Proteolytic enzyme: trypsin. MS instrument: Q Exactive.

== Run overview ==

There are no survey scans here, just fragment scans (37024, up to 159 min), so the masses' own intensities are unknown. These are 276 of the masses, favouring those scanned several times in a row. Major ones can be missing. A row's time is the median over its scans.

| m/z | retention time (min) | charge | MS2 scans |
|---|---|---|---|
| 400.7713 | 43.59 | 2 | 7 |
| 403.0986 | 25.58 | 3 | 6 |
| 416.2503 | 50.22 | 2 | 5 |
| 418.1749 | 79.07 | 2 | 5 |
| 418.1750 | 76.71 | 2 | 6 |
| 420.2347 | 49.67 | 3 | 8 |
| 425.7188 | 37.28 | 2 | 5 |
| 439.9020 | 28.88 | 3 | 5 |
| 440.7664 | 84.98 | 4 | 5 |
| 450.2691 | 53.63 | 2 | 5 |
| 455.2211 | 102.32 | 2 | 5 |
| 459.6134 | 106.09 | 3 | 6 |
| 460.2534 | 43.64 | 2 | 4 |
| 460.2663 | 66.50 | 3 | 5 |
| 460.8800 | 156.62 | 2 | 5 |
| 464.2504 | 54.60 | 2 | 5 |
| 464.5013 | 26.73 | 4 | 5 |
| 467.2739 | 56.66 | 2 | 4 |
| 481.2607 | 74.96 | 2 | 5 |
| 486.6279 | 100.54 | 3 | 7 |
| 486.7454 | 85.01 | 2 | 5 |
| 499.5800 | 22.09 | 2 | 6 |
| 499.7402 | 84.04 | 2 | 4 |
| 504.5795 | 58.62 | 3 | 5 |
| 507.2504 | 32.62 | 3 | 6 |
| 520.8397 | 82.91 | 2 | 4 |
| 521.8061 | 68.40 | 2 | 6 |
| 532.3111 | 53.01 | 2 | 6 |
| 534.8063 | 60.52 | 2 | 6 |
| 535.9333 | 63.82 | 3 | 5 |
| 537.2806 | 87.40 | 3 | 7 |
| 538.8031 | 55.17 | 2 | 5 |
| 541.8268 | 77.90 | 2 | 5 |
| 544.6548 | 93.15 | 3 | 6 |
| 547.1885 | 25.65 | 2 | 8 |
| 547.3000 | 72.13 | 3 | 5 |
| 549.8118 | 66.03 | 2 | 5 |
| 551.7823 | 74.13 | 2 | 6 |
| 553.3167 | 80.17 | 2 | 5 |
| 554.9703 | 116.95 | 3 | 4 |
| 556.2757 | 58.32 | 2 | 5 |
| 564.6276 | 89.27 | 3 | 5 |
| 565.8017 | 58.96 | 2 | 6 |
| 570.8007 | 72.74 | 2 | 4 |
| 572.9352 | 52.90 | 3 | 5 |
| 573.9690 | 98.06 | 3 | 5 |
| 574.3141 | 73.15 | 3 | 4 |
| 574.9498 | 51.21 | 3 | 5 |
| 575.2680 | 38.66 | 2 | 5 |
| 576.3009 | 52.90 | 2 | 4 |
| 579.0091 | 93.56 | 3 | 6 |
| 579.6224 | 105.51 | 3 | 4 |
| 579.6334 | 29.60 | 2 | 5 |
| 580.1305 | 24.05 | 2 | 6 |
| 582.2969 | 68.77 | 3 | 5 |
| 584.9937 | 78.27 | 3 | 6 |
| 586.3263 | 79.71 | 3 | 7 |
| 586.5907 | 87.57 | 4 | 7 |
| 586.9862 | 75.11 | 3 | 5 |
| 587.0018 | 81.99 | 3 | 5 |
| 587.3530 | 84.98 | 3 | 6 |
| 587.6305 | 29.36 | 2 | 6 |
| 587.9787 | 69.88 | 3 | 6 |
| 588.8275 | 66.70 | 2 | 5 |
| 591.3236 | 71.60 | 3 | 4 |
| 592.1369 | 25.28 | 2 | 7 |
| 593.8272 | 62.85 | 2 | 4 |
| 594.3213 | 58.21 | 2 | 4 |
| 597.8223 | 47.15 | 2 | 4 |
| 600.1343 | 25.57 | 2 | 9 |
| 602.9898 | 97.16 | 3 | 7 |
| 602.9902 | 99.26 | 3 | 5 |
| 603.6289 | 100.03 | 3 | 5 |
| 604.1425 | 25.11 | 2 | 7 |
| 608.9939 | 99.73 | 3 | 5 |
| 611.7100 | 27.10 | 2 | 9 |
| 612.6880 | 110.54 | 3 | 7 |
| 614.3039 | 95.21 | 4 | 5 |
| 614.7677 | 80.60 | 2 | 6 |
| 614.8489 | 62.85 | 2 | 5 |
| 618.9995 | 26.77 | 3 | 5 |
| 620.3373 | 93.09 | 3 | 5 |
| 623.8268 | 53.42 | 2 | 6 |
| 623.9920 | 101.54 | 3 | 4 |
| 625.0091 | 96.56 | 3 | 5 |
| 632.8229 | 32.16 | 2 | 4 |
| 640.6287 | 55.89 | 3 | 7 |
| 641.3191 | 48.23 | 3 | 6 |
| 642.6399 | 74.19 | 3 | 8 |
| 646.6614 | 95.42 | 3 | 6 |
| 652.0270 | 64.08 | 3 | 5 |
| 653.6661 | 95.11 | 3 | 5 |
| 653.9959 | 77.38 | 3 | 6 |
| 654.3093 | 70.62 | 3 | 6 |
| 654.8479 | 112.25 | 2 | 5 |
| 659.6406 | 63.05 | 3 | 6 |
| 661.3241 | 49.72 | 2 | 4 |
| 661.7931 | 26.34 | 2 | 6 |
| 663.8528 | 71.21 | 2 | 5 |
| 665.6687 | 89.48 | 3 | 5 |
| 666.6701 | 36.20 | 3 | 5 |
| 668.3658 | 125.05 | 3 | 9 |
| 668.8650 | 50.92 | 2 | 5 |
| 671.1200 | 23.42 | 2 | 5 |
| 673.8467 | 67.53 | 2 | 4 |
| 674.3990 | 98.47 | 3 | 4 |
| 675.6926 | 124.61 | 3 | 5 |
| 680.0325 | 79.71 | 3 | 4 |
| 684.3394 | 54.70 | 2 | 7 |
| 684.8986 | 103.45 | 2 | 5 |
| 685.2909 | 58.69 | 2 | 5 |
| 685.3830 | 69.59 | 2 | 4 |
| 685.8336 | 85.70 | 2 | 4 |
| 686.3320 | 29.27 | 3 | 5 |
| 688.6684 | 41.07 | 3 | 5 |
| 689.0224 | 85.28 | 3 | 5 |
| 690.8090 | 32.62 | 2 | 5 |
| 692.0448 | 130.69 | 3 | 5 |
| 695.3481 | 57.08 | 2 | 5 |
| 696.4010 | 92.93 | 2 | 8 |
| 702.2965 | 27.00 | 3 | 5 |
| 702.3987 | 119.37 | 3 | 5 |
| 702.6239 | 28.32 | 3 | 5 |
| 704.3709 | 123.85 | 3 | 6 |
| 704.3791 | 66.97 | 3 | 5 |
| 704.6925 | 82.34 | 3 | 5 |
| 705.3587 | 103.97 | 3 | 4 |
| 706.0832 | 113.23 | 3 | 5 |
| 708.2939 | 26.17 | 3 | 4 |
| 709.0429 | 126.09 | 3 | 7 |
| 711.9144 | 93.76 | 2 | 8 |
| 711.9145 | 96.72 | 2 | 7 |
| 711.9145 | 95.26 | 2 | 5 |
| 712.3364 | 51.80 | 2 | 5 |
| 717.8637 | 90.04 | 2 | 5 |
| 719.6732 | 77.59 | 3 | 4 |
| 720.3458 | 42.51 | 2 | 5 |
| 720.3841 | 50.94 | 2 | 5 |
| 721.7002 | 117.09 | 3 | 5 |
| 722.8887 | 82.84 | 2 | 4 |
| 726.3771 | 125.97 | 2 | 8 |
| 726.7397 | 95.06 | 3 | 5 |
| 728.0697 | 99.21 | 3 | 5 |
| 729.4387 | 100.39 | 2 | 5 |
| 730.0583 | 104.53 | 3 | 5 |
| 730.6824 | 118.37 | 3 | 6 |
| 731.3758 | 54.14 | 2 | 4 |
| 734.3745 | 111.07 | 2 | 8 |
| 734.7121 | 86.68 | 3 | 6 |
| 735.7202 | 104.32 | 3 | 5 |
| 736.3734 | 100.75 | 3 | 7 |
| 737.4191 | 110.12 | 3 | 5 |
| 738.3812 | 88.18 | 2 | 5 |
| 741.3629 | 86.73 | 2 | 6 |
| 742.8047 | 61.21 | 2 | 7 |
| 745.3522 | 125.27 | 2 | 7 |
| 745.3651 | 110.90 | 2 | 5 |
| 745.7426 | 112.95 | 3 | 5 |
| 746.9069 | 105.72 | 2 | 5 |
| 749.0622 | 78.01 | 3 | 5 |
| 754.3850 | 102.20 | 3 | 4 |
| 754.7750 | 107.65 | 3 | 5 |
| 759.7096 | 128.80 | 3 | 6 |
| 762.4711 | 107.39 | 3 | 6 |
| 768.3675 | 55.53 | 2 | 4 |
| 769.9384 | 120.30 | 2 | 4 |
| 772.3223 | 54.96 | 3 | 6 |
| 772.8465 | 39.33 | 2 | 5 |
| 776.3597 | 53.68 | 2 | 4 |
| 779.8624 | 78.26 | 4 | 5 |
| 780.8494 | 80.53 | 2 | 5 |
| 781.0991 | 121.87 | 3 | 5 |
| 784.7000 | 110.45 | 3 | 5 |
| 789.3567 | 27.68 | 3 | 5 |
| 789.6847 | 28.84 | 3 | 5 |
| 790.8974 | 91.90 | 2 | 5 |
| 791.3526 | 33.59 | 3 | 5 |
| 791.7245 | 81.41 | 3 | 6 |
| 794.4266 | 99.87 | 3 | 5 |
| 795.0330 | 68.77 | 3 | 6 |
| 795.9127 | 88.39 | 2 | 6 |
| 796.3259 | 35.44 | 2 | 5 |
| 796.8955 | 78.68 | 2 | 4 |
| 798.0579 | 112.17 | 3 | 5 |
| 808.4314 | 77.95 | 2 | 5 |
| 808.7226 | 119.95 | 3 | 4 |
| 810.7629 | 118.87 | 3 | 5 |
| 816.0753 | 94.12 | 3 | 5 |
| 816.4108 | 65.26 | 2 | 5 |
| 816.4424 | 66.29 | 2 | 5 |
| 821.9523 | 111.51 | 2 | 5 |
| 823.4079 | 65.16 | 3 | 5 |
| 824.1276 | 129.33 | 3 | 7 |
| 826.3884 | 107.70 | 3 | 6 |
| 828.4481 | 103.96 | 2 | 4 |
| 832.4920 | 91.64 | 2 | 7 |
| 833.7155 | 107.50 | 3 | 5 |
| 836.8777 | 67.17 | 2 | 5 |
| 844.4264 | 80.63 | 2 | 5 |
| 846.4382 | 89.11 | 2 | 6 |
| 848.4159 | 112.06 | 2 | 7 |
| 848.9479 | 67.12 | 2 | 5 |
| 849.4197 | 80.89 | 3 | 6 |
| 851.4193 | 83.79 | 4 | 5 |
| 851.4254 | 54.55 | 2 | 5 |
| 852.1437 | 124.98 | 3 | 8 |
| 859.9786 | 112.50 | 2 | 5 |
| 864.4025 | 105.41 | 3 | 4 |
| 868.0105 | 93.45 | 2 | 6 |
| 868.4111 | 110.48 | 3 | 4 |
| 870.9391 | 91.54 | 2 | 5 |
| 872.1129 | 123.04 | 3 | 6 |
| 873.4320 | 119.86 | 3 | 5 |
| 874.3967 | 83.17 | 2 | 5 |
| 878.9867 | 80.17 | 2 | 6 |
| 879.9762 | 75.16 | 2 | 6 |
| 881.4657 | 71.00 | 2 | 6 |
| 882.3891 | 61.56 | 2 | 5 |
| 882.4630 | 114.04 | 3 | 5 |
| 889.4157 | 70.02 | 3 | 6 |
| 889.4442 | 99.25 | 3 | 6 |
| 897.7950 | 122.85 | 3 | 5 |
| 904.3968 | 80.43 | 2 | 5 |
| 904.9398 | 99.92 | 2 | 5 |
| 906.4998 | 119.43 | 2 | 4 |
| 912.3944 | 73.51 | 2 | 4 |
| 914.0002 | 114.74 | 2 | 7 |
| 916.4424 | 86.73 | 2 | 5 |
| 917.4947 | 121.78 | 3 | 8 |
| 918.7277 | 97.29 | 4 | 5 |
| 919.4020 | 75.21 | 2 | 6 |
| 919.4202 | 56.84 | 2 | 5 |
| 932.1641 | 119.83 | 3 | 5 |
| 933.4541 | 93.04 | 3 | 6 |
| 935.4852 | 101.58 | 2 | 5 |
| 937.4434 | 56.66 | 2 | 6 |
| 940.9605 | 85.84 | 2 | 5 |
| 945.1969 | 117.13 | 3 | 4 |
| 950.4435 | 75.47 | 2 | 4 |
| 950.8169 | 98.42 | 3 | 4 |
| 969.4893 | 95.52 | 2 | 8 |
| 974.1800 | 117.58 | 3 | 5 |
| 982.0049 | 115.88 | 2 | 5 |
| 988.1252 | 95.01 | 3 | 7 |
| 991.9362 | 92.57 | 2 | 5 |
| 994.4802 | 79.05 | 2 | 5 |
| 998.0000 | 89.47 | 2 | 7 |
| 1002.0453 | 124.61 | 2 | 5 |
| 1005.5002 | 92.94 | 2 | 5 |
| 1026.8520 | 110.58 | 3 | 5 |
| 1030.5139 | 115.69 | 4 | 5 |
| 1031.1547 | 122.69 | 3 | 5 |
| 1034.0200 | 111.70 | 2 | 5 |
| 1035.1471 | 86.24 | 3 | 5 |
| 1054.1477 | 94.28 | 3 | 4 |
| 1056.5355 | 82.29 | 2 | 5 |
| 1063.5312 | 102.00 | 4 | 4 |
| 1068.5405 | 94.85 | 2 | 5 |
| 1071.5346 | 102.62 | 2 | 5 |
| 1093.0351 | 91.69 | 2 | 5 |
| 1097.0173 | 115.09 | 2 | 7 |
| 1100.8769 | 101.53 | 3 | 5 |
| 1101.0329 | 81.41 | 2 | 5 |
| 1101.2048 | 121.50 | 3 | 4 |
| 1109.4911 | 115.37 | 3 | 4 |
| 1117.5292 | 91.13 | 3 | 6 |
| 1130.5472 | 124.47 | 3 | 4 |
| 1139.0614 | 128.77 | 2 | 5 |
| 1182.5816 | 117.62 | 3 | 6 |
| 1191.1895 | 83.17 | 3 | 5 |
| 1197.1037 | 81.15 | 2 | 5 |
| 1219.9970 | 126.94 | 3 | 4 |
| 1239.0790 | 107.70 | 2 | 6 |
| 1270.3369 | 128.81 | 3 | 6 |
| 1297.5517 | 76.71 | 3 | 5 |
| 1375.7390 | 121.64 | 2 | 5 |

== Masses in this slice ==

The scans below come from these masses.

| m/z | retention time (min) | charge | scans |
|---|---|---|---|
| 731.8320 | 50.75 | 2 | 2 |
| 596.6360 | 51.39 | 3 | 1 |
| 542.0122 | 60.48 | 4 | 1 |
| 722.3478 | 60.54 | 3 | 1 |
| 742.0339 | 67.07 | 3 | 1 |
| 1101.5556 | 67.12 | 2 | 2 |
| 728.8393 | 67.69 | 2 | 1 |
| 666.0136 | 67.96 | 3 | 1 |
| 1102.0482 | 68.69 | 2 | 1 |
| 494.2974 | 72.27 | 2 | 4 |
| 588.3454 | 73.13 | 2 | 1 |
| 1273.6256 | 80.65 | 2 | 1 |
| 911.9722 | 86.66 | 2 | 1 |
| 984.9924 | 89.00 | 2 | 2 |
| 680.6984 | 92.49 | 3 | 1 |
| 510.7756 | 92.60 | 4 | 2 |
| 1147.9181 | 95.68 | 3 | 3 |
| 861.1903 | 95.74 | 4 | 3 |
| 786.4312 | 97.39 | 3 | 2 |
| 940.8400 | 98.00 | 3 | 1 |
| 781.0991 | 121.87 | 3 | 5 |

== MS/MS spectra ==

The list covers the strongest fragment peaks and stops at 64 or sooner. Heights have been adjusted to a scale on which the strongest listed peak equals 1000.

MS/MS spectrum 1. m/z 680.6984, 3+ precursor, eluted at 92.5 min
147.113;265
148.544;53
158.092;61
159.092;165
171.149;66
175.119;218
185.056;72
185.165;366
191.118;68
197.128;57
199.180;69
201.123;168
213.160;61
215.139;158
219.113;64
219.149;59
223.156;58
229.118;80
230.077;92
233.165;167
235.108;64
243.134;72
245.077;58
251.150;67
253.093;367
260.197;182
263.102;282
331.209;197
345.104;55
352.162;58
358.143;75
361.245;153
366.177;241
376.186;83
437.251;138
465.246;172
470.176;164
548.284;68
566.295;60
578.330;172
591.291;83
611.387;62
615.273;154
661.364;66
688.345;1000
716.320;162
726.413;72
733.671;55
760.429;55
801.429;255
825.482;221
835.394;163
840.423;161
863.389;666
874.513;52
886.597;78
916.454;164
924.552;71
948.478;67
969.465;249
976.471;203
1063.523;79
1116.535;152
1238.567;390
Annotated peaks: 147.113 -> y1 +K | 260.197 -> y2 +I | 361.245 -> y3 +T | 611.387 -> y5 +HL | 726.413 -> y6 +D | 825.482 -> y7 +V | 924.552 -> y8 +V | 213.160 -> b2 +VI | 465.246 -> b4 +DH | 578.330 -> b5 +I | 840.423 -> b7 +FD | 969.465 -> b8 +E | 1116.535 -> b9 +F | 185.165 -> a2 | 437.251 -> a4 | 352.162 -> int. VDH | 366.177 -> int. IDH | 376.186 -> int. IFD
Best hit: VIDHIFDEFVVDHLTIK (0.99)

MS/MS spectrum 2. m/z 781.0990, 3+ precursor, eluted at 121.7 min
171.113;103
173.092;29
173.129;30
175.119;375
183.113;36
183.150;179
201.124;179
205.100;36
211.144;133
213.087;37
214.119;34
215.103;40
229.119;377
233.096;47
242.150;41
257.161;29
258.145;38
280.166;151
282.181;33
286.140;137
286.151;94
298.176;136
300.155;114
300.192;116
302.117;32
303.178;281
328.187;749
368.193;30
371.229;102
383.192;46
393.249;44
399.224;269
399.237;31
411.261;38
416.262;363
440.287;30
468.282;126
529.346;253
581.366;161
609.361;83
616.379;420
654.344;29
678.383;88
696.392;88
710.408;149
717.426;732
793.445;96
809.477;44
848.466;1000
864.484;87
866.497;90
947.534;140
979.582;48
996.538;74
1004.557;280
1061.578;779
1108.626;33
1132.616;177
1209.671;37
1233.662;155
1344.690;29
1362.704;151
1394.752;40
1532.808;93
Annotated peaks: 175.119 -> y1 +R | 303.178 -> y2 +Q | 416.262 -> y3 +I | 529.346 -> y4 +L | 616.379 -> y5 +S | 717.426 -> y6 +T | 848.466 -> y7 +M | 947.534 -> y8 +V | 1004.557 -> y9 +G | 1061.578 -> y10 +G | 1132.616 -> y11 +A | 1233.662 -> y12 +T | 1362.704 -> y13 +E | 1532.808 -> y15 +GI | 229.119 -> b2 +LD | 328.187 -> b3 +V | 399.224 -> b4 +A | 609.361 -> b6 +PL | 696.392 -> b7 +S | 809.477 -> b8 +L | 866.497 -> b9 +G | 979.582 -> b10 +I | 1108.626 -> b11 +E | 1209.671 -> b12 +T | 1394.752 -> b15 +AGG | 286.151 -> y2-NH3 | 399.237 -> y3-NH3 | 1344.690 -> y13-H2O | 678.383 -> b7-H2O | 201.124 -> a2 | 300.192 -> a3 | 371.229 -> a4 | 581.366 -> a6 | 171.113 -> int. VA | 173.092 -> int. TA | 183.150 -> int. PL-CO | 205.100 -> int. MT-CO | 211.144 -> int. PL | 214.119 -> int. GGV | 215.103 -> int. DV | 233.096 -> int. MT | 242.150 -> int. IQ | 258.145 -> int. SLG | 280.166 -> int. PLS-H2O | 282.181 -> int. APL | 286.140 -> int. DVA | 298.176 -> int. PLS | 300.155 -> int. GIE | 383.192 -> int. DVAP | 411.261 -> int. PLSL | 468.282 -> int. PLSLG
Best hit: LDVAPLSLGIETAGGVMTSLIQR (0.99)

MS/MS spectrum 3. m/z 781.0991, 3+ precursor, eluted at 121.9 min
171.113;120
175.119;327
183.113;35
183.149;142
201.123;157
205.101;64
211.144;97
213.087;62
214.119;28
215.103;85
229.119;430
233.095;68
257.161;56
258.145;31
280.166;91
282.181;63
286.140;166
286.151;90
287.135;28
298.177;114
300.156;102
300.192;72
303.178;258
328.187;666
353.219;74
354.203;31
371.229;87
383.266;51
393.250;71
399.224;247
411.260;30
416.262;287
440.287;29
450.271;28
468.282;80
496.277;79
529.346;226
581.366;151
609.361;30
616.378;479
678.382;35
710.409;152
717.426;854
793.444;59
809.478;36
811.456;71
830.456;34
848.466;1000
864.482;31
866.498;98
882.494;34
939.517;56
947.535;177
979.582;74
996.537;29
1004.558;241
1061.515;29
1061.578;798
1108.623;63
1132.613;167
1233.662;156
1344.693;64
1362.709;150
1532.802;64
Same precursor as scan 2 and at about the same time. Shared peaks include that scan's y7, y8, y9, y10, y11, y12, y13 and y15.
Annotated peaks: 175.119 -> y1 +R | 303.178 -> y2 +Q | 416.262 -> y3 +I | 529.346 -> y4 +L | 616.378 -> y5 +S | 717.426 -> y6 +T | 848.466 -> y7 +M | 947.535 -> y8 +V | 1004.558 -> y9 +G | 1061.578 -> y10 +G | 1132.613 -> y11 +A | 1233.662 -> y12 +T | 1362.709 -> y13 +E | 1532.802 -> y15 +GI | 229.119 -> b2 +LD | 328.187 -> b3 +V | 399.224 -> b4 +A | 496.277 -> b5 +P | 609.361 -> b6 +L | 809.478 -> b8 +SL | 866.498 -> b9 +G | 979.582 -> b10 +I | 1108.623 -> b11 +E | 286.151 -> y2-NH3 | 830.456 -> y7-H2O | 1344.693 -> y13-H2O | 678.382 -> b7-H2O | 201.123 -> a2 | 300.192 -> a3 | 371.229 -> a4 | 468.282 -> a5 | 581.366 -> a6 | 171.113 -> int. VA | 183.149 -> int. PL-CO | 205.101 -> int. MT-CO | 211.144 -> int. PL | 214.119 -> int. GGV | 215.103 -> int. DV | 233.095 -> int. MT | 258.145 -> int. SLG | 280.166 -> int. PLS-H2O | 282.181 -> int. APL | 286.140 -> int. DVA | 287.135 -> int. TAGG | 298.177 -> int. PLS | 300.156 -> int. GIE | 411.260 -> int. PLSL
Best hit: LDVAPLSLGIETAGGVMTSLIQR (0.99)

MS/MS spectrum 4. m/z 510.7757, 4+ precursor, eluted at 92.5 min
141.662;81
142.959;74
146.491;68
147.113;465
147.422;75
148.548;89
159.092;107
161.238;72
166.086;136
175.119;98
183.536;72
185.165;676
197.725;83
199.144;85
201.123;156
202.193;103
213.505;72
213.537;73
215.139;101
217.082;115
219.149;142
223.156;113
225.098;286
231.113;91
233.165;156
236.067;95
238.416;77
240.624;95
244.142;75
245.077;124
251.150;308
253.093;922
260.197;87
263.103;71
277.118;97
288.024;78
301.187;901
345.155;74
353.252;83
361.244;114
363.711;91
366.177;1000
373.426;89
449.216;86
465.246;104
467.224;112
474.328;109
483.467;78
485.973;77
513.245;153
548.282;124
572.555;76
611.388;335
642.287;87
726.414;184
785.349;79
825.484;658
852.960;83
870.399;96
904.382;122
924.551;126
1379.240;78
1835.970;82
The same neutral mass as scan 1, in a different charge state and at about the same time. Recurring here: that scan's b4, y1, y2, y3, y5, y6, y7 and y8.
Annotated peaks: 147.113 -> y1 +K | 260.197 -> y2 +I | 361.244 -> y3 +T | 474.328 -> y4 +L | 611.388 -> y5 +H | 726.414 -> y6 +D | 363.711 -> y6++ | 825.484 -> y7 +V | 924.551 -> y8 +V | 465.246 -> b4 | 185.165 -> a2 | 366.177 -> int. IDH | 467.224 -> int. DHLT | 513.245 -> int. DHIF
Best hit: VIDHIFDEFVVDHLTIK (0.99)

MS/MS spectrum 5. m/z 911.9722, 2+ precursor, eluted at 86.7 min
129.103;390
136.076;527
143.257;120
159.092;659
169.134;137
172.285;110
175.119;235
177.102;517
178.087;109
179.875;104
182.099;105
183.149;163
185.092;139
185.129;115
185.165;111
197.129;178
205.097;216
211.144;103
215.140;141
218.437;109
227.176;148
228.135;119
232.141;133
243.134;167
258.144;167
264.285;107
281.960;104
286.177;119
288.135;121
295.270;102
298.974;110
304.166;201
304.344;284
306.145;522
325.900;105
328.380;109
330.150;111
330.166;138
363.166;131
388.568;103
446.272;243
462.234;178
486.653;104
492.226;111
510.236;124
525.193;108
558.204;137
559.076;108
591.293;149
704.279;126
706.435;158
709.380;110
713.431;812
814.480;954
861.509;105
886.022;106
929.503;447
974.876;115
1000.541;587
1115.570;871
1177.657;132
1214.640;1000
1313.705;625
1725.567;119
Annotated peaks: 175.119 -> y1 +R | 232.141 -> y2 +G | 446.272 -> y4 +TL | 713.431 -> y7 +PGI | 814.480 -> y8 +T | 929.503 -> y9 +N[Deamidated] | 1000.541 -> y10 +A | 1115.570 -> y11 +D | 1214.640 -> y12 +V | 1313.705 -> y13 +V | 205.097 -> b2 +GF | 306.145 -> b3 +T | 363.166 -> b4 +G | 510.236 -> b5 +F | 288.135 -> b3-H2O | 492.226 -> b5-H2O | 591.293 -> b6-H2O | 177.102 -> a2 | 197.129 -> int. IT-H2O | 215.140 -> int. IT | 304.166 -> int. GFV
Best hit: GFTGFVVDAN[Deamidated]TPGITLGR (0.99)

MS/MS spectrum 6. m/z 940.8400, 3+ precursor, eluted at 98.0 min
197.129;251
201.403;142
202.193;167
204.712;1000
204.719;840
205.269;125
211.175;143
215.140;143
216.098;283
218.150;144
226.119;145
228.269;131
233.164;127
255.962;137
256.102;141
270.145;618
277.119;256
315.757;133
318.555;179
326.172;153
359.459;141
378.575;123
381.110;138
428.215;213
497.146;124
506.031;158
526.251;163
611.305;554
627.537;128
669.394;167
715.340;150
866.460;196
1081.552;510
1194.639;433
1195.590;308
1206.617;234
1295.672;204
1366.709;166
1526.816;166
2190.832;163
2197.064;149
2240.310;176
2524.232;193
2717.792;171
Annotated peaks: 611.305 -> y5 | 866.460 -> y8 +AAL | 1081.552 -> y10 +TN | 1195.590 -> y11 +N | 428.215 -> b4 | 669.394 -> b6 +LK | 1194.639 -> b11 | 326.172 -> int. PVE | 526.251 -> int. PVEAE
Best hit: LGEQLKPVEAEFLAVNTNAALSTFEK as its M+1 isotope (0.90)

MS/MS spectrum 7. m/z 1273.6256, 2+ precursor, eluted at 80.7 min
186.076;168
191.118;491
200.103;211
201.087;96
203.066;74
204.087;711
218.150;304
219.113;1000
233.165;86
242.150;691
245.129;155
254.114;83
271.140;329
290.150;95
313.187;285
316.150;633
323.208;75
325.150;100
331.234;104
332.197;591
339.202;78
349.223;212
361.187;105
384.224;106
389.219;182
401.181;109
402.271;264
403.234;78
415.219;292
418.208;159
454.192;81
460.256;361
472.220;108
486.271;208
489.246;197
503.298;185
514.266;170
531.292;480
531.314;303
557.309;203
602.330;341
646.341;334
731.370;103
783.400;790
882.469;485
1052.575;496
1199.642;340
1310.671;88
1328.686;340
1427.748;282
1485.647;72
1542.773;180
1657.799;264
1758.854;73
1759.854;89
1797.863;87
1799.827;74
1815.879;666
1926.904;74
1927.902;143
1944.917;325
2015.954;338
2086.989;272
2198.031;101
Annotated peaks: 218.150 -> y2 +AK | 331.234 -> y3 +L | 402.271 -> y4 +A | 531.314 -> y5 +E | 646.341 -> y6 +D | 783.400 -> y7 +H | 882.469 -> y8 +V | 1052.575 -> y10 +GI | 1199.642 -> y11 +F | 1328.686 -> y12 +E | 1427.748 -> y13 +V | 1542.773 -> y14 +D | 1657.799 -> y15 +D | 1758.854 -> y16 +T | 1815.879 -> y17 +G | 1944.917 -> y18 +E | 2086.989 -> y20 +AA | 219.113 -> b2 +AF | 332.197 -> b3 +I | 460.256 -> b4 +Q | 531.292 -> b5 +A | 602.330 -> b6 +A | 731.370 -> b7 +E | 1310.671 -> y12-H2O | 1797.863 -> y17-H2O | 1926.904 -> y18-H2O | 1927.902 -> y18-NH3 | 514.266 -> b5-NH3 | 191.118 -> a2 | 503.298 -> a5 | 200.103 -> int. QA | 201.087 -> int. AE | 242.150 -> int. IQ | 271.140 -> int. QAA | 313.187 -> int. IQA | 384.224 -> int. IQAA | 389.219 -> int. FIQ | 1759.854 -> y16 iso1
Best hit: AFIQAAEGTDDVEFGIVHDEALAK (0.99)

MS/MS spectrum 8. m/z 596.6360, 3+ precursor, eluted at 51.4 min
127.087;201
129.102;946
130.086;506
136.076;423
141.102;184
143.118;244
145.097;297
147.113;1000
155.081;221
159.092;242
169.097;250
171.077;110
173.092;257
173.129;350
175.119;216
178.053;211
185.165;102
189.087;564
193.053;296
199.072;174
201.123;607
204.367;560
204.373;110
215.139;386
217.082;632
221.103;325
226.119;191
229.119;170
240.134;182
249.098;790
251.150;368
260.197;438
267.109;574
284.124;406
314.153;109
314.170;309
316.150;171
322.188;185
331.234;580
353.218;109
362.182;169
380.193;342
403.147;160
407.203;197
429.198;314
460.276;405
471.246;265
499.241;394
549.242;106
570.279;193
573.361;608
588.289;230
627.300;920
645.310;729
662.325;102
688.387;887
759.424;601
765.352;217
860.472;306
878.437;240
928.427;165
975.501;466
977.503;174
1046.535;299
Annotated peaks: 147.113 -> y1 +K | 260.197 -> y2 +L | 331.234 -> y3 +A | 460.276 -> y4 +E | 573.361 -> y5 +I | 688.387 -> y6 +D | 759.424 -> y7 +A | 860.472 -> y8 +T | 975.501 -> y9 +D | 1046.535 -> y10 +A | 267.109 -> b2 +EH | 380.193 -> b3 +L | 588.289 -> b5 +HA | 645.310 -> b6 +G | 407.203 -> b8++ +PA | 928.427 -> b9 +D | 129.102 -> y1-H2O | 130.086 -> y1-NH3 | 249.098 -> b2-H2O | 362.182 -> b3-H2O | 499.241 -> b4-H2O | 570.279 -> b5-H2O | 627.300 -> b6-H2O | 314.153 -> b6-H2O++ | 127.087 -> int. GP-CO | 141.102 -> int. PA-CO | 145.097 -> int. TA-CO | 155.081 -> int. GP | 169.097 -> int. PA | 173.092 -> int. TA | 189.087 -> int. DT-CO | 199.072 -> int. DT-H2O | 201.123 -> int. DI-CO | 217.082 -> int. DT | 226.119 -> int. AGP | 229.119 -> int. DI | 251.150 -> int. HL | 284.124 -> int. PAD | 314.170 -> int. IEA | 322.188 -> int. LHA | 403.147 -> int. DTAD | 429.198 -> int. ADIE
Best hit: EHLHAGPADTADIEALK (0.99)

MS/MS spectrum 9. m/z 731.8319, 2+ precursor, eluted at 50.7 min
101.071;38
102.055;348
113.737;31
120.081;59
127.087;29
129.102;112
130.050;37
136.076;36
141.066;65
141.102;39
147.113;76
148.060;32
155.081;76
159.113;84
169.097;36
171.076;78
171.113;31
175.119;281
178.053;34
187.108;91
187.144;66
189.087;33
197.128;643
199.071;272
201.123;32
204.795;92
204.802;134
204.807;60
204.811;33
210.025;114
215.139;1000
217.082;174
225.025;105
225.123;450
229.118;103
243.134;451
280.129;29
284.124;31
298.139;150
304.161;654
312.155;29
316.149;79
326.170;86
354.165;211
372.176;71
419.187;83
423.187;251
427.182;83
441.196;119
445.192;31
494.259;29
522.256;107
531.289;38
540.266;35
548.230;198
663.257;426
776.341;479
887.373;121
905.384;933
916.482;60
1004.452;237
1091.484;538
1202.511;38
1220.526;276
Annotated peaks: 175.119 -> y1 +R | 304.161 -> y2 +E | 419.187 -> y3 +D | 548.230 -> y4 +E | 663.257 -> y5 +D | 776.341 -> y6 +I | 905.384 -> y7 +E | 1004.452 -> y8 +V | 1091.484 -> y9 +S | 1220.526 -> y10 +E | 243.134 -> b2 +EL | 372.176 -> b3 +E | 887.373 -> y7-H2O | 1202.511 -> y10-H2O | 225.123 -> b2-H2O | 354.165 -> b3-H2O | 441.196 -> b4-H2O | 540.266 -> b5-H2O | 102.055 -> a1 | 215.139 -> a2 | 159.113 -> int. SV-CO | 169.097 -> int. SV-H2O | 187.108 -> int. SV | 189.087 -> int. ES-CO | 199.071 -> int. ES-H2O | 201.123 -> int. VE-CO | 217.082 -> int. ES | 229.118 -> int. VE | 298.139 -> int. ESV-H2O | 316.149 -> int. ESV | 445.192 -> int. ESVE
Best hit: ELESVEIDEDER (0.99)

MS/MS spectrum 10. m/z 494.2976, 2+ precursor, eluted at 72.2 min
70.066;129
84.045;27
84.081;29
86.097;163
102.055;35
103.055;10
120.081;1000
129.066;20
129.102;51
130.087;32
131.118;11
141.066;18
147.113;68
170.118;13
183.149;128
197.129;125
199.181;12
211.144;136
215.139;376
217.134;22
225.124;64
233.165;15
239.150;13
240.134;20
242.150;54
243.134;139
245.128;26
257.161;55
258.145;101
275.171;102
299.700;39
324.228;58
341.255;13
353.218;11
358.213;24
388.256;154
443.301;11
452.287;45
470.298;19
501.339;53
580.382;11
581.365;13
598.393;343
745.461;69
Annotated peaks: 147.113 -> y1 +K | 275.171 -> y2 +Q | 388.256 -> y3 +I | 501.339 -> y4 +I | 598.393 -> y5 +P | 299.700 -> y5++ | 745.461 -> y6 +F | 243.134 -> b2 +EL | 129.102 -> y1-H2O | 130.087 -> y1-NH3 | 257.161 -> y2-H2O | 258.145 -> y2-NH3 | 581.365 -> y5-NH3 | 225.124 -> b2-H2O | 102.055 -> a1 | 215.139 -> a2 | 183.149 -> int. PI-CO | 211.144 -> int. PI | 217.134 -> int. FP-CO | 242.150 -> int. IQ | 245.128 -> int. FP | 324.228 -> int. PII | 358.213 -> int. LFP | 452.287 -> int. PIIQ | 70.066 -> imm P | 84.045 -> imm E-H2O | 84.081 -> imm K-NH3 | 86.097 -> imm L/I | 120.081 -> imm F
Best hit: ELFPIIQK (0.99)

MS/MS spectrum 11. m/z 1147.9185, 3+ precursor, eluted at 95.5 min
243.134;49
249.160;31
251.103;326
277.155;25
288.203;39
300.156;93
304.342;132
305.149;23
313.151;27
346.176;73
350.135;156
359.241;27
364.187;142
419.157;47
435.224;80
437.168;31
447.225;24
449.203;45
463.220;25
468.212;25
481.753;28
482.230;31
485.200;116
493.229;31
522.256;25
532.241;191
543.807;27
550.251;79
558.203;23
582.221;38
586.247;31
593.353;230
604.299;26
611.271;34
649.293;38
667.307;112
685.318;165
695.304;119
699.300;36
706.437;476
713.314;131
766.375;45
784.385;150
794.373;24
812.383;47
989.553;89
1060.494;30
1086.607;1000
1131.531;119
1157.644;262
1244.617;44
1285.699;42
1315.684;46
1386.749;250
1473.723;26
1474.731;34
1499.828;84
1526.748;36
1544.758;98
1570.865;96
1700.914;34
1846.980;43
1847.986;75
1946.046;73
Annotated peaks: 288.203 -> y2 +LR | 359.241 -> y3 +A | 593.353 -> y5 +PH | 706.437 -> y6 +L | 989.553 -> y9 +PAD | 1086.607 -> y10 +P | 543.807 -> y10++ | 1157.644 -> y11 +A | 1285.699 -> y12 +Q | 1386.749 -> y13 +T | 1499.828 -> y14 +I | 1570.865 -> y15 +A | 1846.980 -> y17 +FE | 1946.046 -> y18 +V | 1315.684 -> y25++ | 251.103 -> b2 +SY | 364.187 -> b3 +I | 493.229 -> b4 +E | 550.251 -> b5 +G | 713.314 -> b6 +Y | 812.383 -> b7 +V | 346.176 -> b3-H2O | 532.241 -> b5-H2O | 695.304 -> b6-H2O | 794.373 -> b7-H2O | 522.256 -> a5 | 685.318 -> a6 | 784.385 -> a7 | 243.134 -> int. IE | 249.160 -> int. YI-CO | 277.155 -> int. YI | 300.156 -> int. IEG | 313.151 -> int. PSQ | 350.135 -> int. EGY | 447.225 -> int. YVPS | 449.203 -> int. EGYV | 463.220 -> int. YIEG | 485.200 -> int. PSQGD | 586.247 -> int. PSQGDT | 1847.986 -> y17 iso1
Best hit: SYIEGYVPSQGDTVVFEAITQAPPADLPHALR (0.99)

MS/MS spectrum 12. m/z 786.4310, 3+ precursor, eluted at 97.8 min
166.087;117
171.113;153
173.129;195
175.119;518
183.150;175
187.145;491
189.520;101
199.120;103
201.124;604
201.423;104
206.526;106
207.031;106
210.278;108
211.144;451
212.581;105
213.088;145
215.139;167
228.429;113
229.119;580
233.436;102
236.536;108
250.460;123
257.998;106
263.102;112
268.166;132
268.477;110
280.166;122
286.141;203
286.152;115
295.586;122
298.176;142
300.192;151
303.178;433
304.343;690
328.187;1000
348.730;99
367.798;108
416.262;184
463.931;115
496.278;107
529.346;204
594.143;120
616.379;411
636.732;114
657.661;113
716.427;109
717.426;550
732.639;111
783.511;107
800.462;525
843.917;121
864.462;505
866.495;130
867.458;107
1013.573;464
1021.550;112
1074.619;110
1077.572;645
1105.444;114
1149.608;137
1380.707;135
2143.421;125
Relative to scan 3, the neutral mass is about 16.00 Da heavier. The peaks in common include that scan's b5, b9, y1, y2, y3, y4, y5 and y6. Moved by the same mass: that scan's y7 to 864.462, y10 to 1077.572.
Annotated peaks: 175.119 -> y1 +R | 303.178 -> y2 +Q | 416.262 -> y3 +I | 529.346 -> y4 +L | 616.379 -> y5 +S | 717.426 -> y6 +T | 864.462 -> y7 +M[Oxidation] | 1077.572 -> y10 +GGV | 229.119 -> b2 +LD | 328.187 -> b3 +V | 496.278 -> b5 +AP | 866.495 -> b9 | 286.152 -> y2-NH3 | 800.462 -> y7-CH4SO | 1013.573 -> y10-CH4SO | 201.124 -> a2 | 300.192 -> a3 | 171.113 -> int. VA | 183.150 -> int. PL-CO | 211.144 -> int. PL | 268.166 -> int. VAP | 280.166 -> int. PLS-H2O | 286.141 -> int. DVA | 298.176 -> int. PLS
Best hit: LDVAPLSLGIETAGGVM[Oxidation]TSLIQR (0.99)

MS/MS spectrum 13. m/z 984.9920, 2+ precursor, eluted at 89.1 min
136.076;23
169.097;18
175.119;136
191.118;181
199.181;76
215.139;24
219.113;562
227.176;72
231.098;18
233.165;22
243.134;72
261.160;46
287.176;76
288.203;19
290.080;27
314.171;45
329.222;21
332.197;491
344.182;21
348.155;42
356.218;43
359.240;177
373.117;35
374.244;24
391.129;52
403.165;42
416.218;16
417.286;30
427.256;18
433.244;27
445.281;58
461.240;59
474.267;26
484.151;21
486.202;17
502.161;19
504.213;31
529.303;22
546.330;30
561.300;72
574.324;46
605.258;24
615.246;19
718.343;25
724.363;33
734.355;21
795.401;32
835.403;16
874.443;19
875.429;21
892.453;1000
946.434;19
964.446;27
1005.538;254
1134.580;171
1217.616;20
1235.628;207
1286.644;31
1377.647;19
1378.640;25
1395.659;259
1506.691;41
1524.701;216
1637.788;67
Annotated peaks: 175.119 -> y1 +R | 288.203 -> y2 +I | 359.240 -> y3 +A | 474.267 -> y4 +D | 561.300 -> y5 +S | 724.363 -> y6 +Y | 795.401 -> y7 +A | 892.453 -> y8 +P | 1005.538 -> y9 +L | 1134.580 -> y10 +E | 1235.628 -> y11 +T | 1395.659 -> y12 +C[Carbamidomethyl] | 1524.701 -> y13 +E | 1637.788 -> y14 +L | 219.113 -> b2 +AF | 332.197 -> b3 +L | 445.281 -> b4 +L | 574.324 -> b5 +E | 734.355 -> b6 +C[Carbamidomethyl] | 835.403 -> b7 +T | 964.446 -> b8 +E | 874.443 -> y8-H2O | 875.429 -> y8-NH3 | 1217.616 -> y11-H2O | 1377.647 -> y12-H2O | 1378.640 -> y12-NH3 | 1506.691 -> y13-H2O | 946.434 -> b8-H2O | 191.118 -> a2 | 417.286 -> a4 | 546.330 -> a5 | 169.097 -> int. PA | 199.181 -> int. LL-CO | 215.139 -> int. LE-CO | 227.176 -> int. LL | 231.098 -> int. TE | 233.165 -> int. FL-CO | 243.134 -> int. LE | 261.160 -> int. FL | 290.080 -> int. EC[Carbamidomethyl] | 344.182 -> int. TEL | 356.218 -> int. LLE | 373.117 -> int. EC[Carbamidomethyl]T-H2O | 374.244 -> int. FLL | 391.129 -> int. EC[Carbamidomethyl]T | 403.165 -> int. LEC[Carbamidomethyl] | 504.213 -> int. LEC[Carbamidomethyl]T | 605.258 -> int. PAYSDA | 136.076 -> imm Y
Best hit: AFLLEC[Carbamidomethyl]TELPAYSDAIR (0.75)

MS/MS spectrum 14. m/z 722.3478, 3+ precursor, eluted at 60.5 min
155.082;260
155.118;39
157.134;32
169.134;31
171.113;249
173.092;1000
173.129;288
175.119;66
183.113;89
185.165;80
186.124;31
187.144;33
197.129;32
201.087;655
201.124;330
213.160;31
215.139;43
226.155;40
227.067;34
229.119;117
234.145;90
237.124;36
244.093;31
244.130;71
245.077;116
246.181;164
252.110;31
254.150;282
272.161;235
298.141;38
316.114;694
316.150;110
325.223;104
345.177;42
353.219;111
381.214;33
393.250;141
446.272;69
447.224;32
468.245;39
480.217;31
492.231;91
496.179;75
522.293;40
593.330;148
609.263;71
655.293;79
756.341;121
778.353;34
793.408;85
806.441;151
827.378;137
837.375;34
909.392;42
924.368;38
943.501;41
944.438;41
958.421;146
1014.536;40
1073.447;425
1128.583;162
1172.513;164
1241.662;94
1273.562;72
Annotated peaks: 246.181 -> y2 +VK | 393.250 -> y3 +F | 197.129 -> y3++ | 522.293 -> y4 +E | 593.330 -> y5 +A | 806.441 -> y7 +NV | 943.501 -> y8 +H | 1014.536 -> y9 +A | 1128.583 -> y10 +N | 1241.662 -> y11 +L | 201.087 -> b2 +AE | 316.114 -> b3 +D | 924.368 -> b8 | 173.092 -> a2 | 171.113 -> int. VA | 201.124 -> int. DL-CO | 227.067 -> int. ED-H2O | 229.119 -> int. DL | 244.093 -> int. NE | 245.077 -> int. ED | 252.110 -> int. HN | 447.224 -> int. VAEF | 496.179 -> int. DNEH
Best hit: AEDLDNEHLNAHNVAEFVK (0.99)

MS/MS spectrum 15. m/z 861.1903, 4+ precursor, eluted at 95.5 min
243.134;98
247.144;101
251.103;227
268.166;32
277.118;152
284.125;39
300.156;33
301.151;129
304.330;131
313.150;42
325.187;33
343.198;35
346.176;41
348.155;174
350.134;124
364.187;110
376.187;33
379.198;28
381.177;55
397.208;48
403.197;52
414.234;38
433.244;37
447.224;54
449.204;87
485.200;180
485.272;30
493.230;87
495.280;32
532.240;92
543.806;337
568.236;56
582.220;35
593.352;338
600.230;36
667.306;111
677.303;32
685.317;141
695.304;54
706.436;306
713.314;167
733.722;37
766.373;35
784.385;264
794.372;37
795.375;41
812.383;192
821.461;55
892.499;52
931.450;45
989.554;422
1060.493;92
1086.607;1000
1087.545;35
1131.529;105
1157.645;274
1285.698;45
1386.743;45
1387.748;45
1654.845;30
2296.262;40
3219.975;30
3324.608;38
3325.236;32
Same neutral mass as scan 11, at another charge and at about the same time. Recurring here: scan 11's y5, y6, y9, y10, y10++, y11, y12 and y13.
Annotated peaks: 593.352 -> y5 | 706.436 -> y6 +L | 821.461 -> y7 +D | 892.499 -> y8 +A | 989.554 -> y9 +P | 495.280 -> y9++ | 1086.607 -> y10 +P | 543.806 -> y10++ | 1157.645 -> y11 +A | 1285.698 -> y12 +Q | 1386.743 -> y13 +T | 251.103 -> b2 +SY | 364.187 -> b3 +I | 493.230 -> b4 +E | 713.314 -> b6 +GY | 812.383 -> b7 +V | 346.176 -> b3-H2O | 532.240 -> b5-H2O | 695.304 -> b6-H2O | 794.372 -> b7-H2O | 685.317 -> a6 | 784.385 -> a7 | 243.134 -> int. IE | 247.144 -> int. VF | 277.118 -> int. FE | 284.125 -> int. PAD | 300.156 -> int. IEG | 301.151 -> int. TQA | 313.150 -> int. PSQ | 325.187 -> int. ITQ-H2O | 343.198 -> int. ITQ | 348.155 -> int. FEA | 350.134 -> int. EGY | 376.187 -> int. VFE | 381.177 -> int. PPAD | 397.208 -> int. PADL | 414.234 -> int. AITQ | 447.224 -> int. YVPS | 449.204 -> int. EGYV | 485.200 -> int. PSQGD | 1387.748 -> y13 iso1
Best hit: SYIEGYVPSQGDTVVFEAITQAPPADLPHALR (0.90)

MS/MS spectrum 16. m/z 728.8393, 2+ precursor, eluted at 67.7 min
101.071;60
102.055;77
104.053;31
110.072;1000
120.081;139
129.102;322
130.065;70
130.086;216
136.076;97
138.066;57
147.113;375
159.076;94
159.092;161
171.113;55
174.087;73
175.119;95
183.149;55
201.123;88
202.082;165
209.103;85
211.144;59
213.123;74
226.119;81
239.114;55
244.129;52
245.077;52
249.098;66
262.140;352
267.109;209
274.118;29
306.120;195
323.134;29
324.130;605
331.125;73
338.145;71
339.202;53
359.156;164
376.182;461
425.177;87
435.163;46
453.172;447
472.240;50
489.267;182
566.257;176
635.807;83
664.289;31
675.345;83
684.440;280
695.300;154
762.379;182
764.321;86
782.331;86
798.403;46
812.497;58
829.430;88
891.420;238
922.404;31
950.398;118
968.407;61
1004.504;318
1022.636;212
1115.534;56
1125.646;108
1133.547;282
Annotated peaks: 147.113 -> y1 +K | 262.140 -> y2 +D | 376.182 -> y3 +N | 489.267 -> y4 +I | 675.345 -> y5 +W | 762.379 -> y6 +S | 891.420 -> y7 +E | 1004.504 -> y8 +L | 1133.547 -> y9 +E | 635.807 -> y10++ +H | 324.130 -> b3 +DAH | 453.172 -> b4 +E | 566.257 -> b5 +L | 695.300 -> b6 +E | 782.331 -> b7 +S | 968.407 -> b8 +W | 129.102 -> y1-H2O | 130.086 -> y1-NH3 | 244.129 -> y2-H2O | 359.156 -> y3-NH3 | 472.240 -> y4-NH3 | 1115.534 -> y9-H2O | 306.120 -> b3-H2O | 435.163 -> b4-H2O | 764.321 -> b7-H2O | 950.398 -> b8-H2O | 159.076 -> a2 | 425.177 -> a4 | 209.103 -> int. AH | 239.114 -> int. HE-CO | 249.098 -> int. HE-H2O | 267.109 -> int. HE | 274.118 -> int. SW | 338.145 -> int. AHE | 102.055 -> imm E | 110.072 -> imm H | 159.092 -> imm W
Best hit: DAHELESWINDK (0.99)

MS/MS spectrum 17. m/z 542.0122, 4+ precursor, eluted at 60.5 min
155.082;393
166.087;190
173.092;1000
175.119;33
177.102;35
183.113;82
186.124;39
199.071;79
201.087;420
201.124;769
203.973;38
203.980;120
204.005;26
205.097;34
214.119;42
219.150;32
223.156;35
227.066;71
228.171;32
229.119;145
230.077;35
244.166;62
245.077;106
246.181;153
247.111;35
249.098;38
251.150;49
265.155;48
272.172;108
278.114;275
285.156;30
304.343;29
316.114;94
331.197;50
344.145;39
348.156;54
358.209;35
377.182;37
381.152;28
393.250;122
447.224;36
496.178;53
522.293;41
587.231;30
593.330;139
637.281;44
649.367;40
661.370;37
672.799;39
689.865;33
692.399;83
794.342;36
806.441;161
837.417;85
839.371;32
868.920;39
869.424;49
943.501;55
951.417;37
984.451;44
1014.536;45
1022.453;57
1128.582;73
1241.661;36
Same neutral mass as scan 14, at another charge and at about the same time. The peaks in common include that scan's y3, y4, y5, y7, y8, y9, y10 and y11.
Annotated peaks: 246.181 -> y2 +VK | 393.250 -> y3 +F | 522.293 -> y4 +E | 593.330 -> y5 +A | 692.399 -> y6 +V | 806.441 -> y7 +N | 943.501 -> y8 +H | 1014.536 -> y9 +A | 1128.582 -> y10 +N | 1241.661 -> y11 +L | 689.865 -> y12++ +H | 868.920 -> y15++ +DNE | 201.087 -> b2 +AE | 316.114 -> b3 +D | 228.171 -> y2-H2O | 951.417 -> b17-H2O++ | 173.092 -> a2 | 285.156 -> int. NVA | 344.145 -> int. DLD | 348.156 -> int. AEF | 381.152 -> int. NEH | 447.224 -> int. VAEF | 496.178 -> int. DNEH | 869.424 -> y15++ iso1
Best hit: AEDLDNEHLNAHNVAEFVK (0.99)

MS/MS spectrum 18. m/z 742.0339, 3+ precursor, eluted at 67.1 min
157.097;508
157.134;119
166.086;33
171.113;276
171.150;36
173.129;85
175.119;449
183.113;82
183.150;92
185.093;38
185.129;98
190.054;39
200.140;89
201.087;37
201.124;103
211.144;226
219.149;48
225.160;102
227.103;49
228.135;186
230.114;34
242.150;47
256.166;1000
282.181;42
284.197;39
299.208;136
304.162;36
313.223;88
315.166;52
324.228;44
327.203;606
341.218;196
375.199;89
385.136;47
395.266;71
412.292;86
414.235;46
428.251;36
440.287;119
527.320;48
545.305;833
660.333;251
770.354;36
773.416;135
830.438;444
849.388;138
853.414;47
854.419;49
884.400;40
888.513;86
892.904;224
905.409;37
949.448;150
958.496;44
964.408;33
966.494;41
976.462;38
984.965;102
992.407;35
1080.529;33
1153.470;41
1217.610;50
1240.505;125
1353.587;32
Annotated peaks: 175.119 -> y1 +R | 304.162 -> y2 +E | 375.199 -> y3 +A | 545.305 -> y5 +GL | 660.333 -> y6 +D | 773.416 -> y7 +L | 830.438 -> y8 +G | 958.496 -> y9 +Q | 1217.610 -> y12 +GTT | 770.354 -> y15++ +NGE[Cation:Na] | 849.388 -> y17++ +GT | 984.965 -> y20++ +SLA | 157.097 -> b2 +GV | 256.166 -> b3 +V | 527.320 -> b6 +SLA | 976.462 -> y20-NH3++ | 157.134 -> int. LA-CO | 171.113 -> int. GL | 173.129 -> int. SL-CO | 183.113 -> int. SL-H2O | 185.129 -> int. LA | 201.087 -> int. AE | 201.124 -> int. SL | 230.114 -> int. TQ | 242.150 -> int. LAG
Best hit: GVVSLAGTNGEGTTQGLDGLAER, carrying a sodium ion in place of a proton (+21.982 Da) at an undetermined site (0.90)

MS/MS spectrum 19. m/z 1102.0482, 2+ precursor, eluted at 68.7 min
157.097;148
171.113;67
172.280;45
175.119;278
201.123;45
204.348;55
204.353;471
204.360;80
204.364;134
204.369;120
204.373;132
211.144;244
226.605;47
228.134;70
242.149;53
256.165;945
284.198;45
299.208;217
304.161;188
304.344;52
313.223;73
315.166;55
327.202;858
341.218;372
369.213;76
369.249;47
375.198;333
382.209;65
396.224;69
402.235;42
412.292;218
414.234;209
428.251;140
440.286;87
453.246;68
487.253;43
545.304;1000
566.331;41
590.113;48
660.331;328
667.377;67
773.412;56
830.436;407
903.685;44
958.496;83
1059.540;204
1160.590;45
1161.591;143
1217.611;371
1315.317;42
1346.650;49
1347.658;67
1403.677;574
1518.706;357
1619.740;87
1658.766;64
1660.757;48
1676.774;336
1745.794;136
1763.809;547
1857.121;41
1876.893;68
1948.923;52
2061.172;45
Compared with scan 18, this peptide measures about 21.00 Da lighter. The peaks in common include scan 18's y2, y3, y5, y6, y7, y8, y9 and y12.
Annotated peaks: 175.119 -> y1 +R | 304.161 -> y2 +E | 375.198 -> y3 +A | 545.304 -> y5 +GL | 660.331 -> y6 +D | 773.412 -> y7 +L | 830.436 -> y8 +G | 958.496 -> y9 +Q | 1059.540 -> y10 +T | 1160.590 -> y11 +T | 1217.611 -> y12 +G | 1346.650 -> y13 +E | 1403.677 -> y14 +G | 1518.706 -> y15 +N[Deamidated] | 1619.740 -> y16 +T | 1676.774 -> y17 +G | 157.097 -> b2 +GV | 256.165 -> b3 +V | 566.331 -> b7-H2O | 667.377 -> b8-H2O | 171.113 -> int. GL | 201.123 -> int. SL | 242.149 -> int. LAG | 1347.658 -> y13 iso1
Best hit: GVVSLAGTN[Deamidated]GEGTTQGLDGLAER (0.60) / GVVSALGTN[Deamidated]GEGTTQGLDGLAER (0.30)

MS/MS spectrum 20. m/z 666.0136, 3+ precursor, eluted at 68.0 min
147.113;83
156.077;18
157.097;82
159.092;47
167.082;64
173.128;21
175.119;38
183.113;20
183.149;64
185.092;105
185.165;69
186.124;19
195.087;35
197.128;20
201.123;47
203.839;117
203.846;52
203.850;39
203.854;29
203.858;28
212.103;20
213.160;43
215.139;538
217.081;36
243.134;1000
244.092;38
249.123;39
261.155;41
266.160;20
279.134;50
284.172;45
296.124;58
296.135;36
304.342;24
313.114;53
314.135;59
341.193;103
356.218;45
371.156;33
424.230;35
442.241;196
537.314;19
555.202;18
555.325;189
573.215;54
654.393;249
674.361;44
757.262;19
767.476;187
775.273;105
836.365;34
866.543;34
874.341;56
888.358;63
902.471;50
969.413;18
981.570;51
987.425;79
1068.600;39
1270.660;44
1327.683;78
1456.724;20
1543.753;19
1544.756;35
Annotated peaks: 147.113 -> y1 +K | 284.172 -> y2 +H | 341.193 -> y3 +G | 442.241 -> y4 +T | 555.325 -> y5 +I | 654.393 -> y6 +V | 767.476 -> y7 +I | 866.543 -> y8 +V | 981.570 -> y9 +D | 1068.600 -> y10 +S | 1270.660 -> y12 +SD | 1327.683 -> y13 +G | 1456.724 -> y14 +E | 1543.753 -> y15 +S | 243.134 -> b2 +IE | 356.218 -> b3 +L | 266.160 -> y2-H2O | 424.230 -> y4-H2O | 537.314 -> y5-H2O | 215.139 -> a2 | 157.097 -> int. PS-CO | 167.082 -> int. PS-H2O | 185.092 -> int. PS | 185.165 -> int. VI-CO | 195.087 -> int. GH | 213.160 -> int. VI | 217.081 -> int. SE | 296.124 -> int. PSE-H2O | 296.135 -> int. TGH | 314.135 -> int. PSE | 371.156 -> int. PSEG | 573.215 -> int. PSEGSD | 1544.756 -> y15 iso1
Best hit: IELPSEGSDSDVIVITGHK (0.99)

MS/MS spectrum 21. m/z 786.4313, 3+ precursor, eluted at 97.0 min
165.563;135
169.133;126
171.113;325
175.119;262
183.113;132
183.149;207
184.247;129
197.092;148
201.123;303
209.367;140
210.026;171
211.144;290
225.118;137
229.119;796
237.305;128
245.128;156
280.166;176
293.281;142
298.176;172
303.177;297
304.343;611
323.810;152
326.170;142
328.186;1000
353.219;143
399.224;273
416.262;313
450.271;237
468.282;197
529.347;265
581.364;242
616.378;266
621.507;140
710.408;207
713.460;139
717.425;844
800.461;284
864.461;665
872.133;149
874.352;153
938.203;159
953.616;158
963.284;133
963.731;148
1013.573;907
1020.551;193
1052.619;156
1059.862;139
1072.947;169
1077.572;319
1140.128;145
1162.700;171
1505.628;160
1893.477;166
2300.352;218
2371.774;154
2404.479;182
The same precursor as scan 12. Shared peaks include scan 12's y1, y2, y3, y4, y5, y6, y7 and y10.
Annotated peaks: 175.119 -> y1 +R | 303.177 -> y2 +Q | 416.262 -> y3 +I | 529.347 -> y4 +L | 616.378 -> y5 +S | 717.425 -> y6 +T | 864.461 -> y7 +M[Oxidation] | 1020.551 -> y9 +GV | 1077.572 -> y10 +G | 229.119 -> b2 +LD | 328.186 -> b3 +V | 399.224 -> b4 +A | 800.461 -> y7-CH4SO | 1013.573 -> y10-CH4SO | 201.123 -> a2 | 171.113 -> int. VA | 183.149 -> int. PL-CO | 211.144 -> int. PL | 280.166 -> int. PLS-H2O | 298.176 -> int. PLS | 468.282 -> int. PLSLG | 581.364 -> int. PLSLGI
Best hit: LDVAPLSLGIETAGGVM[Oxidation]TSLIQR (0.99)

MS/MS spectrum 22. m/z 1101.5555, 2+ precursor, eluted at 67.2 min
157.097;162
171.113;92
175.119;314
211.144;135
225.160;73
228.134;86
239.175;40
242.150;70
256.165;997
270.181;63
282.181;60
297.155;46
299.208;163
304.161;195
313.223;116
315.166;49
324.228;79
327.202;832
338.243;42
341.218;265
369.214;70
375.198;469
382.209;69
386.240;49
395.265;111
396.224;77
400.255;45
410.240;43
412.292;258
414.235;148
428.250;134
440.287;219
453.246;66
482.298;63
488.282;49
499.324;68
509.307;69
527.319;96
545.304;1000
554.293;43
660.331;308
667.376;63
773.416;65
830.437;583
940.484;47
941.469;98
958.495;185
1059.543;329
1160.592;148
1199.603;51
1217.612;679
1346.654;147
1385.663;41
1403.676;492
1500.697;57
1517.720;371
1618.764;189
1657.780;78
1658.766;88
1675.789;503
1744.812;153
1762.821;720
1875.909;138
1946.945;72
Annotated peaks: 175.119 -> y1 +R | 304.161 -> y2 +E | 375.198 -> y3 +A | 488.282 -> y4 +L | 545.304 -> y5 +G | 660.331 -> y6 +D | 773.416 -> y7 +L | 830.437 -> y8 +G | 958.495 -> y9 +Q | 1059.543 -> y10 +T | 1160.592 -> y11 +T | 1217.612 -> y12 +G | 1346.654 -> y13 +E | 1403.676 -> y14 +G | 1517.720 -> y15 +N | 1618.764 -> y16 +T | 1675.789 -> y17 +G | 1946.945 -> y20 +SAL | 157.097 -> b2 +GV | 256.165 -> b3 +V | 414.235 -> b5 +SA | 527.319 -> b6 +L | 940.484 -> y9-H2O | 941.469 -> y9-NH3 | 1199.603 -> y12-H2O | 1385.663 -> y14-H2O | 1500.697 -> y15-NH3 | 1658.766 -> y17-NH3 | 396.224 -> b5-H2O | 509.307 -> b6-H2O | 667.376 -> b8-H2O | 386.240 -> a5 | 499.324 -> a6 | 171.113 -> int. LG | 242.150 -> int. ALG
Best hit: GVVSALGTNGEGTTQGLDGLAER (0.45) / GVVSLAGTNGEGTTQGLDGLAER (0.30)

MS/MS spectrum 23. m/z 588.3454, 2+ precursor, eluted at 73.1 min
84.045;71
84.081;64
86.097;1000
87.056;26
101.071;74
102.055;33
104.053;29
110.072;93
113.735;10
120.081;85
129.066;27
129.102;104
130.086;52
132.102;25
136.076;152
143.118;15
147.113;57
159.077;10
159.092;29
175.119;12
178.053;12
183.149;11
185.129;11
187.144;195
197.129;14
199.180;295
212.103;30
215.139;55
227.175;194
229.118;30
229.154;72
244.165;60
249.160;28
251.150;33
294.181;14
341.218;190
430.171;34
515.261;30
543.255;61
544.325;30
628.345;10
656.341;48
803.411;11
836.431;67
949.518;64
Annotated peaks: 147.113 -> y1 +K | 294.181 -> y2 +F | 544.325 -> y4 +HL | 836.431 -> y6 +YE | 949.518 -> y7 +I | 227.175 -> b2 +IL | 129.102 -> y1-H2O | 130.086 -> y1-NH3 | 656.341 -> y5-NH3 | 199.180 -> a2 | 251.150 -> int. HL | 430.171 -> int. YEH | 543.255 -> int. IYEH | 84.045 -> imm E-H2O | 84.081 -> imm K-NH3 | 86.097 -> imm L/I | 102.055 -> imm E | 110.072 -> imm H | 120.081 -> imm F | 136.076 -> imm Y
Best hit: ILIYEHLFK (0.99)

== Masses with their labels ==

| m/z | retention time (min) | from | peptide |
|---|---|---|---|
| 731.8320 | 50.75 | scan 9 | ELESVEIDEDER |
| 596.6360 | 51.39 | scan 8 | EHLHAGPADTADIEALK |
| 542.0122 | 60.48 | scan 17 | AEDLDNEHLNAHNVAEFVK |
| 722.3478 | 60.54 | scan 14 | AEDLDNEHLNAHNVAEFVK |
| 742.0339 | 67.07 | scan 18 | GVVSLAGTNGEGTTQGLDGLAER plus a sodium ion in place of a proton (+21.982 Da), site not determined |
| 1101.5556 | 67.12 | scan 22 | GVVSALGTNGEGTTQGLDGLAER (only a guess) |
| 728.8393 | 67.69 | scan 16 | DAHELESWINDK |
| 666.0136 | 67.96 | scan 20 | IELPSEGSDSDVIVITGHK |
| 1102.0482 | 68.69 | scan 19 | GVVSLAGTN[Deamidated]GEGTTQGLDGLAER (uncertain) |
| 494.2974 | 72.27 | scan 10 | ELFPIIQK |
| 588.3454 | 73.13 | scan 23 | ILIYEHLFK |
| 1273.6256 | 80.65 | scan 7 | AFIQAAEGTDDVEFGIVHDEALAK |
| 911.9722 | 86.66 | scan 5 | GFTGFVVDAN[Deamidated]TPGITLGR |
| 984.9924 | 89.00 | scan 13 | AFLLEC[Carbamidomethyl]TELPAYSDAIR (uncertain) |
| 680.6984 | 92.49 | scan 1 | VIDHIFDEFVVDHLTIK |
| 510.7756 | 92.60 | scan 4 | VIDHIFDEFVVDHLTIK |
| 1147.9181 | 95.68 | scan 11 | SYIEGYVPSQGDTVVFEAITQAPPADLPHALR |
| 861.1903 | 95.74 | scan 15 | SYIEGYVPSQGDTVVFEAITQAPPADLPHALR |
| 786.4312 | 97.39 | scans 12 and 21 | LDVAPLSLGIETAGGVM[Oxidation]TSLIQR |
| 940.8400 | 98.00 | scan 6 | LGEQLKPVEAEFLAVNTNAALSTFEK as its M+1 isotope |
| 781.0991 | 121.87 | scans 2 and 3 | LDVAPLSLGIETAGGVMTSLIQR |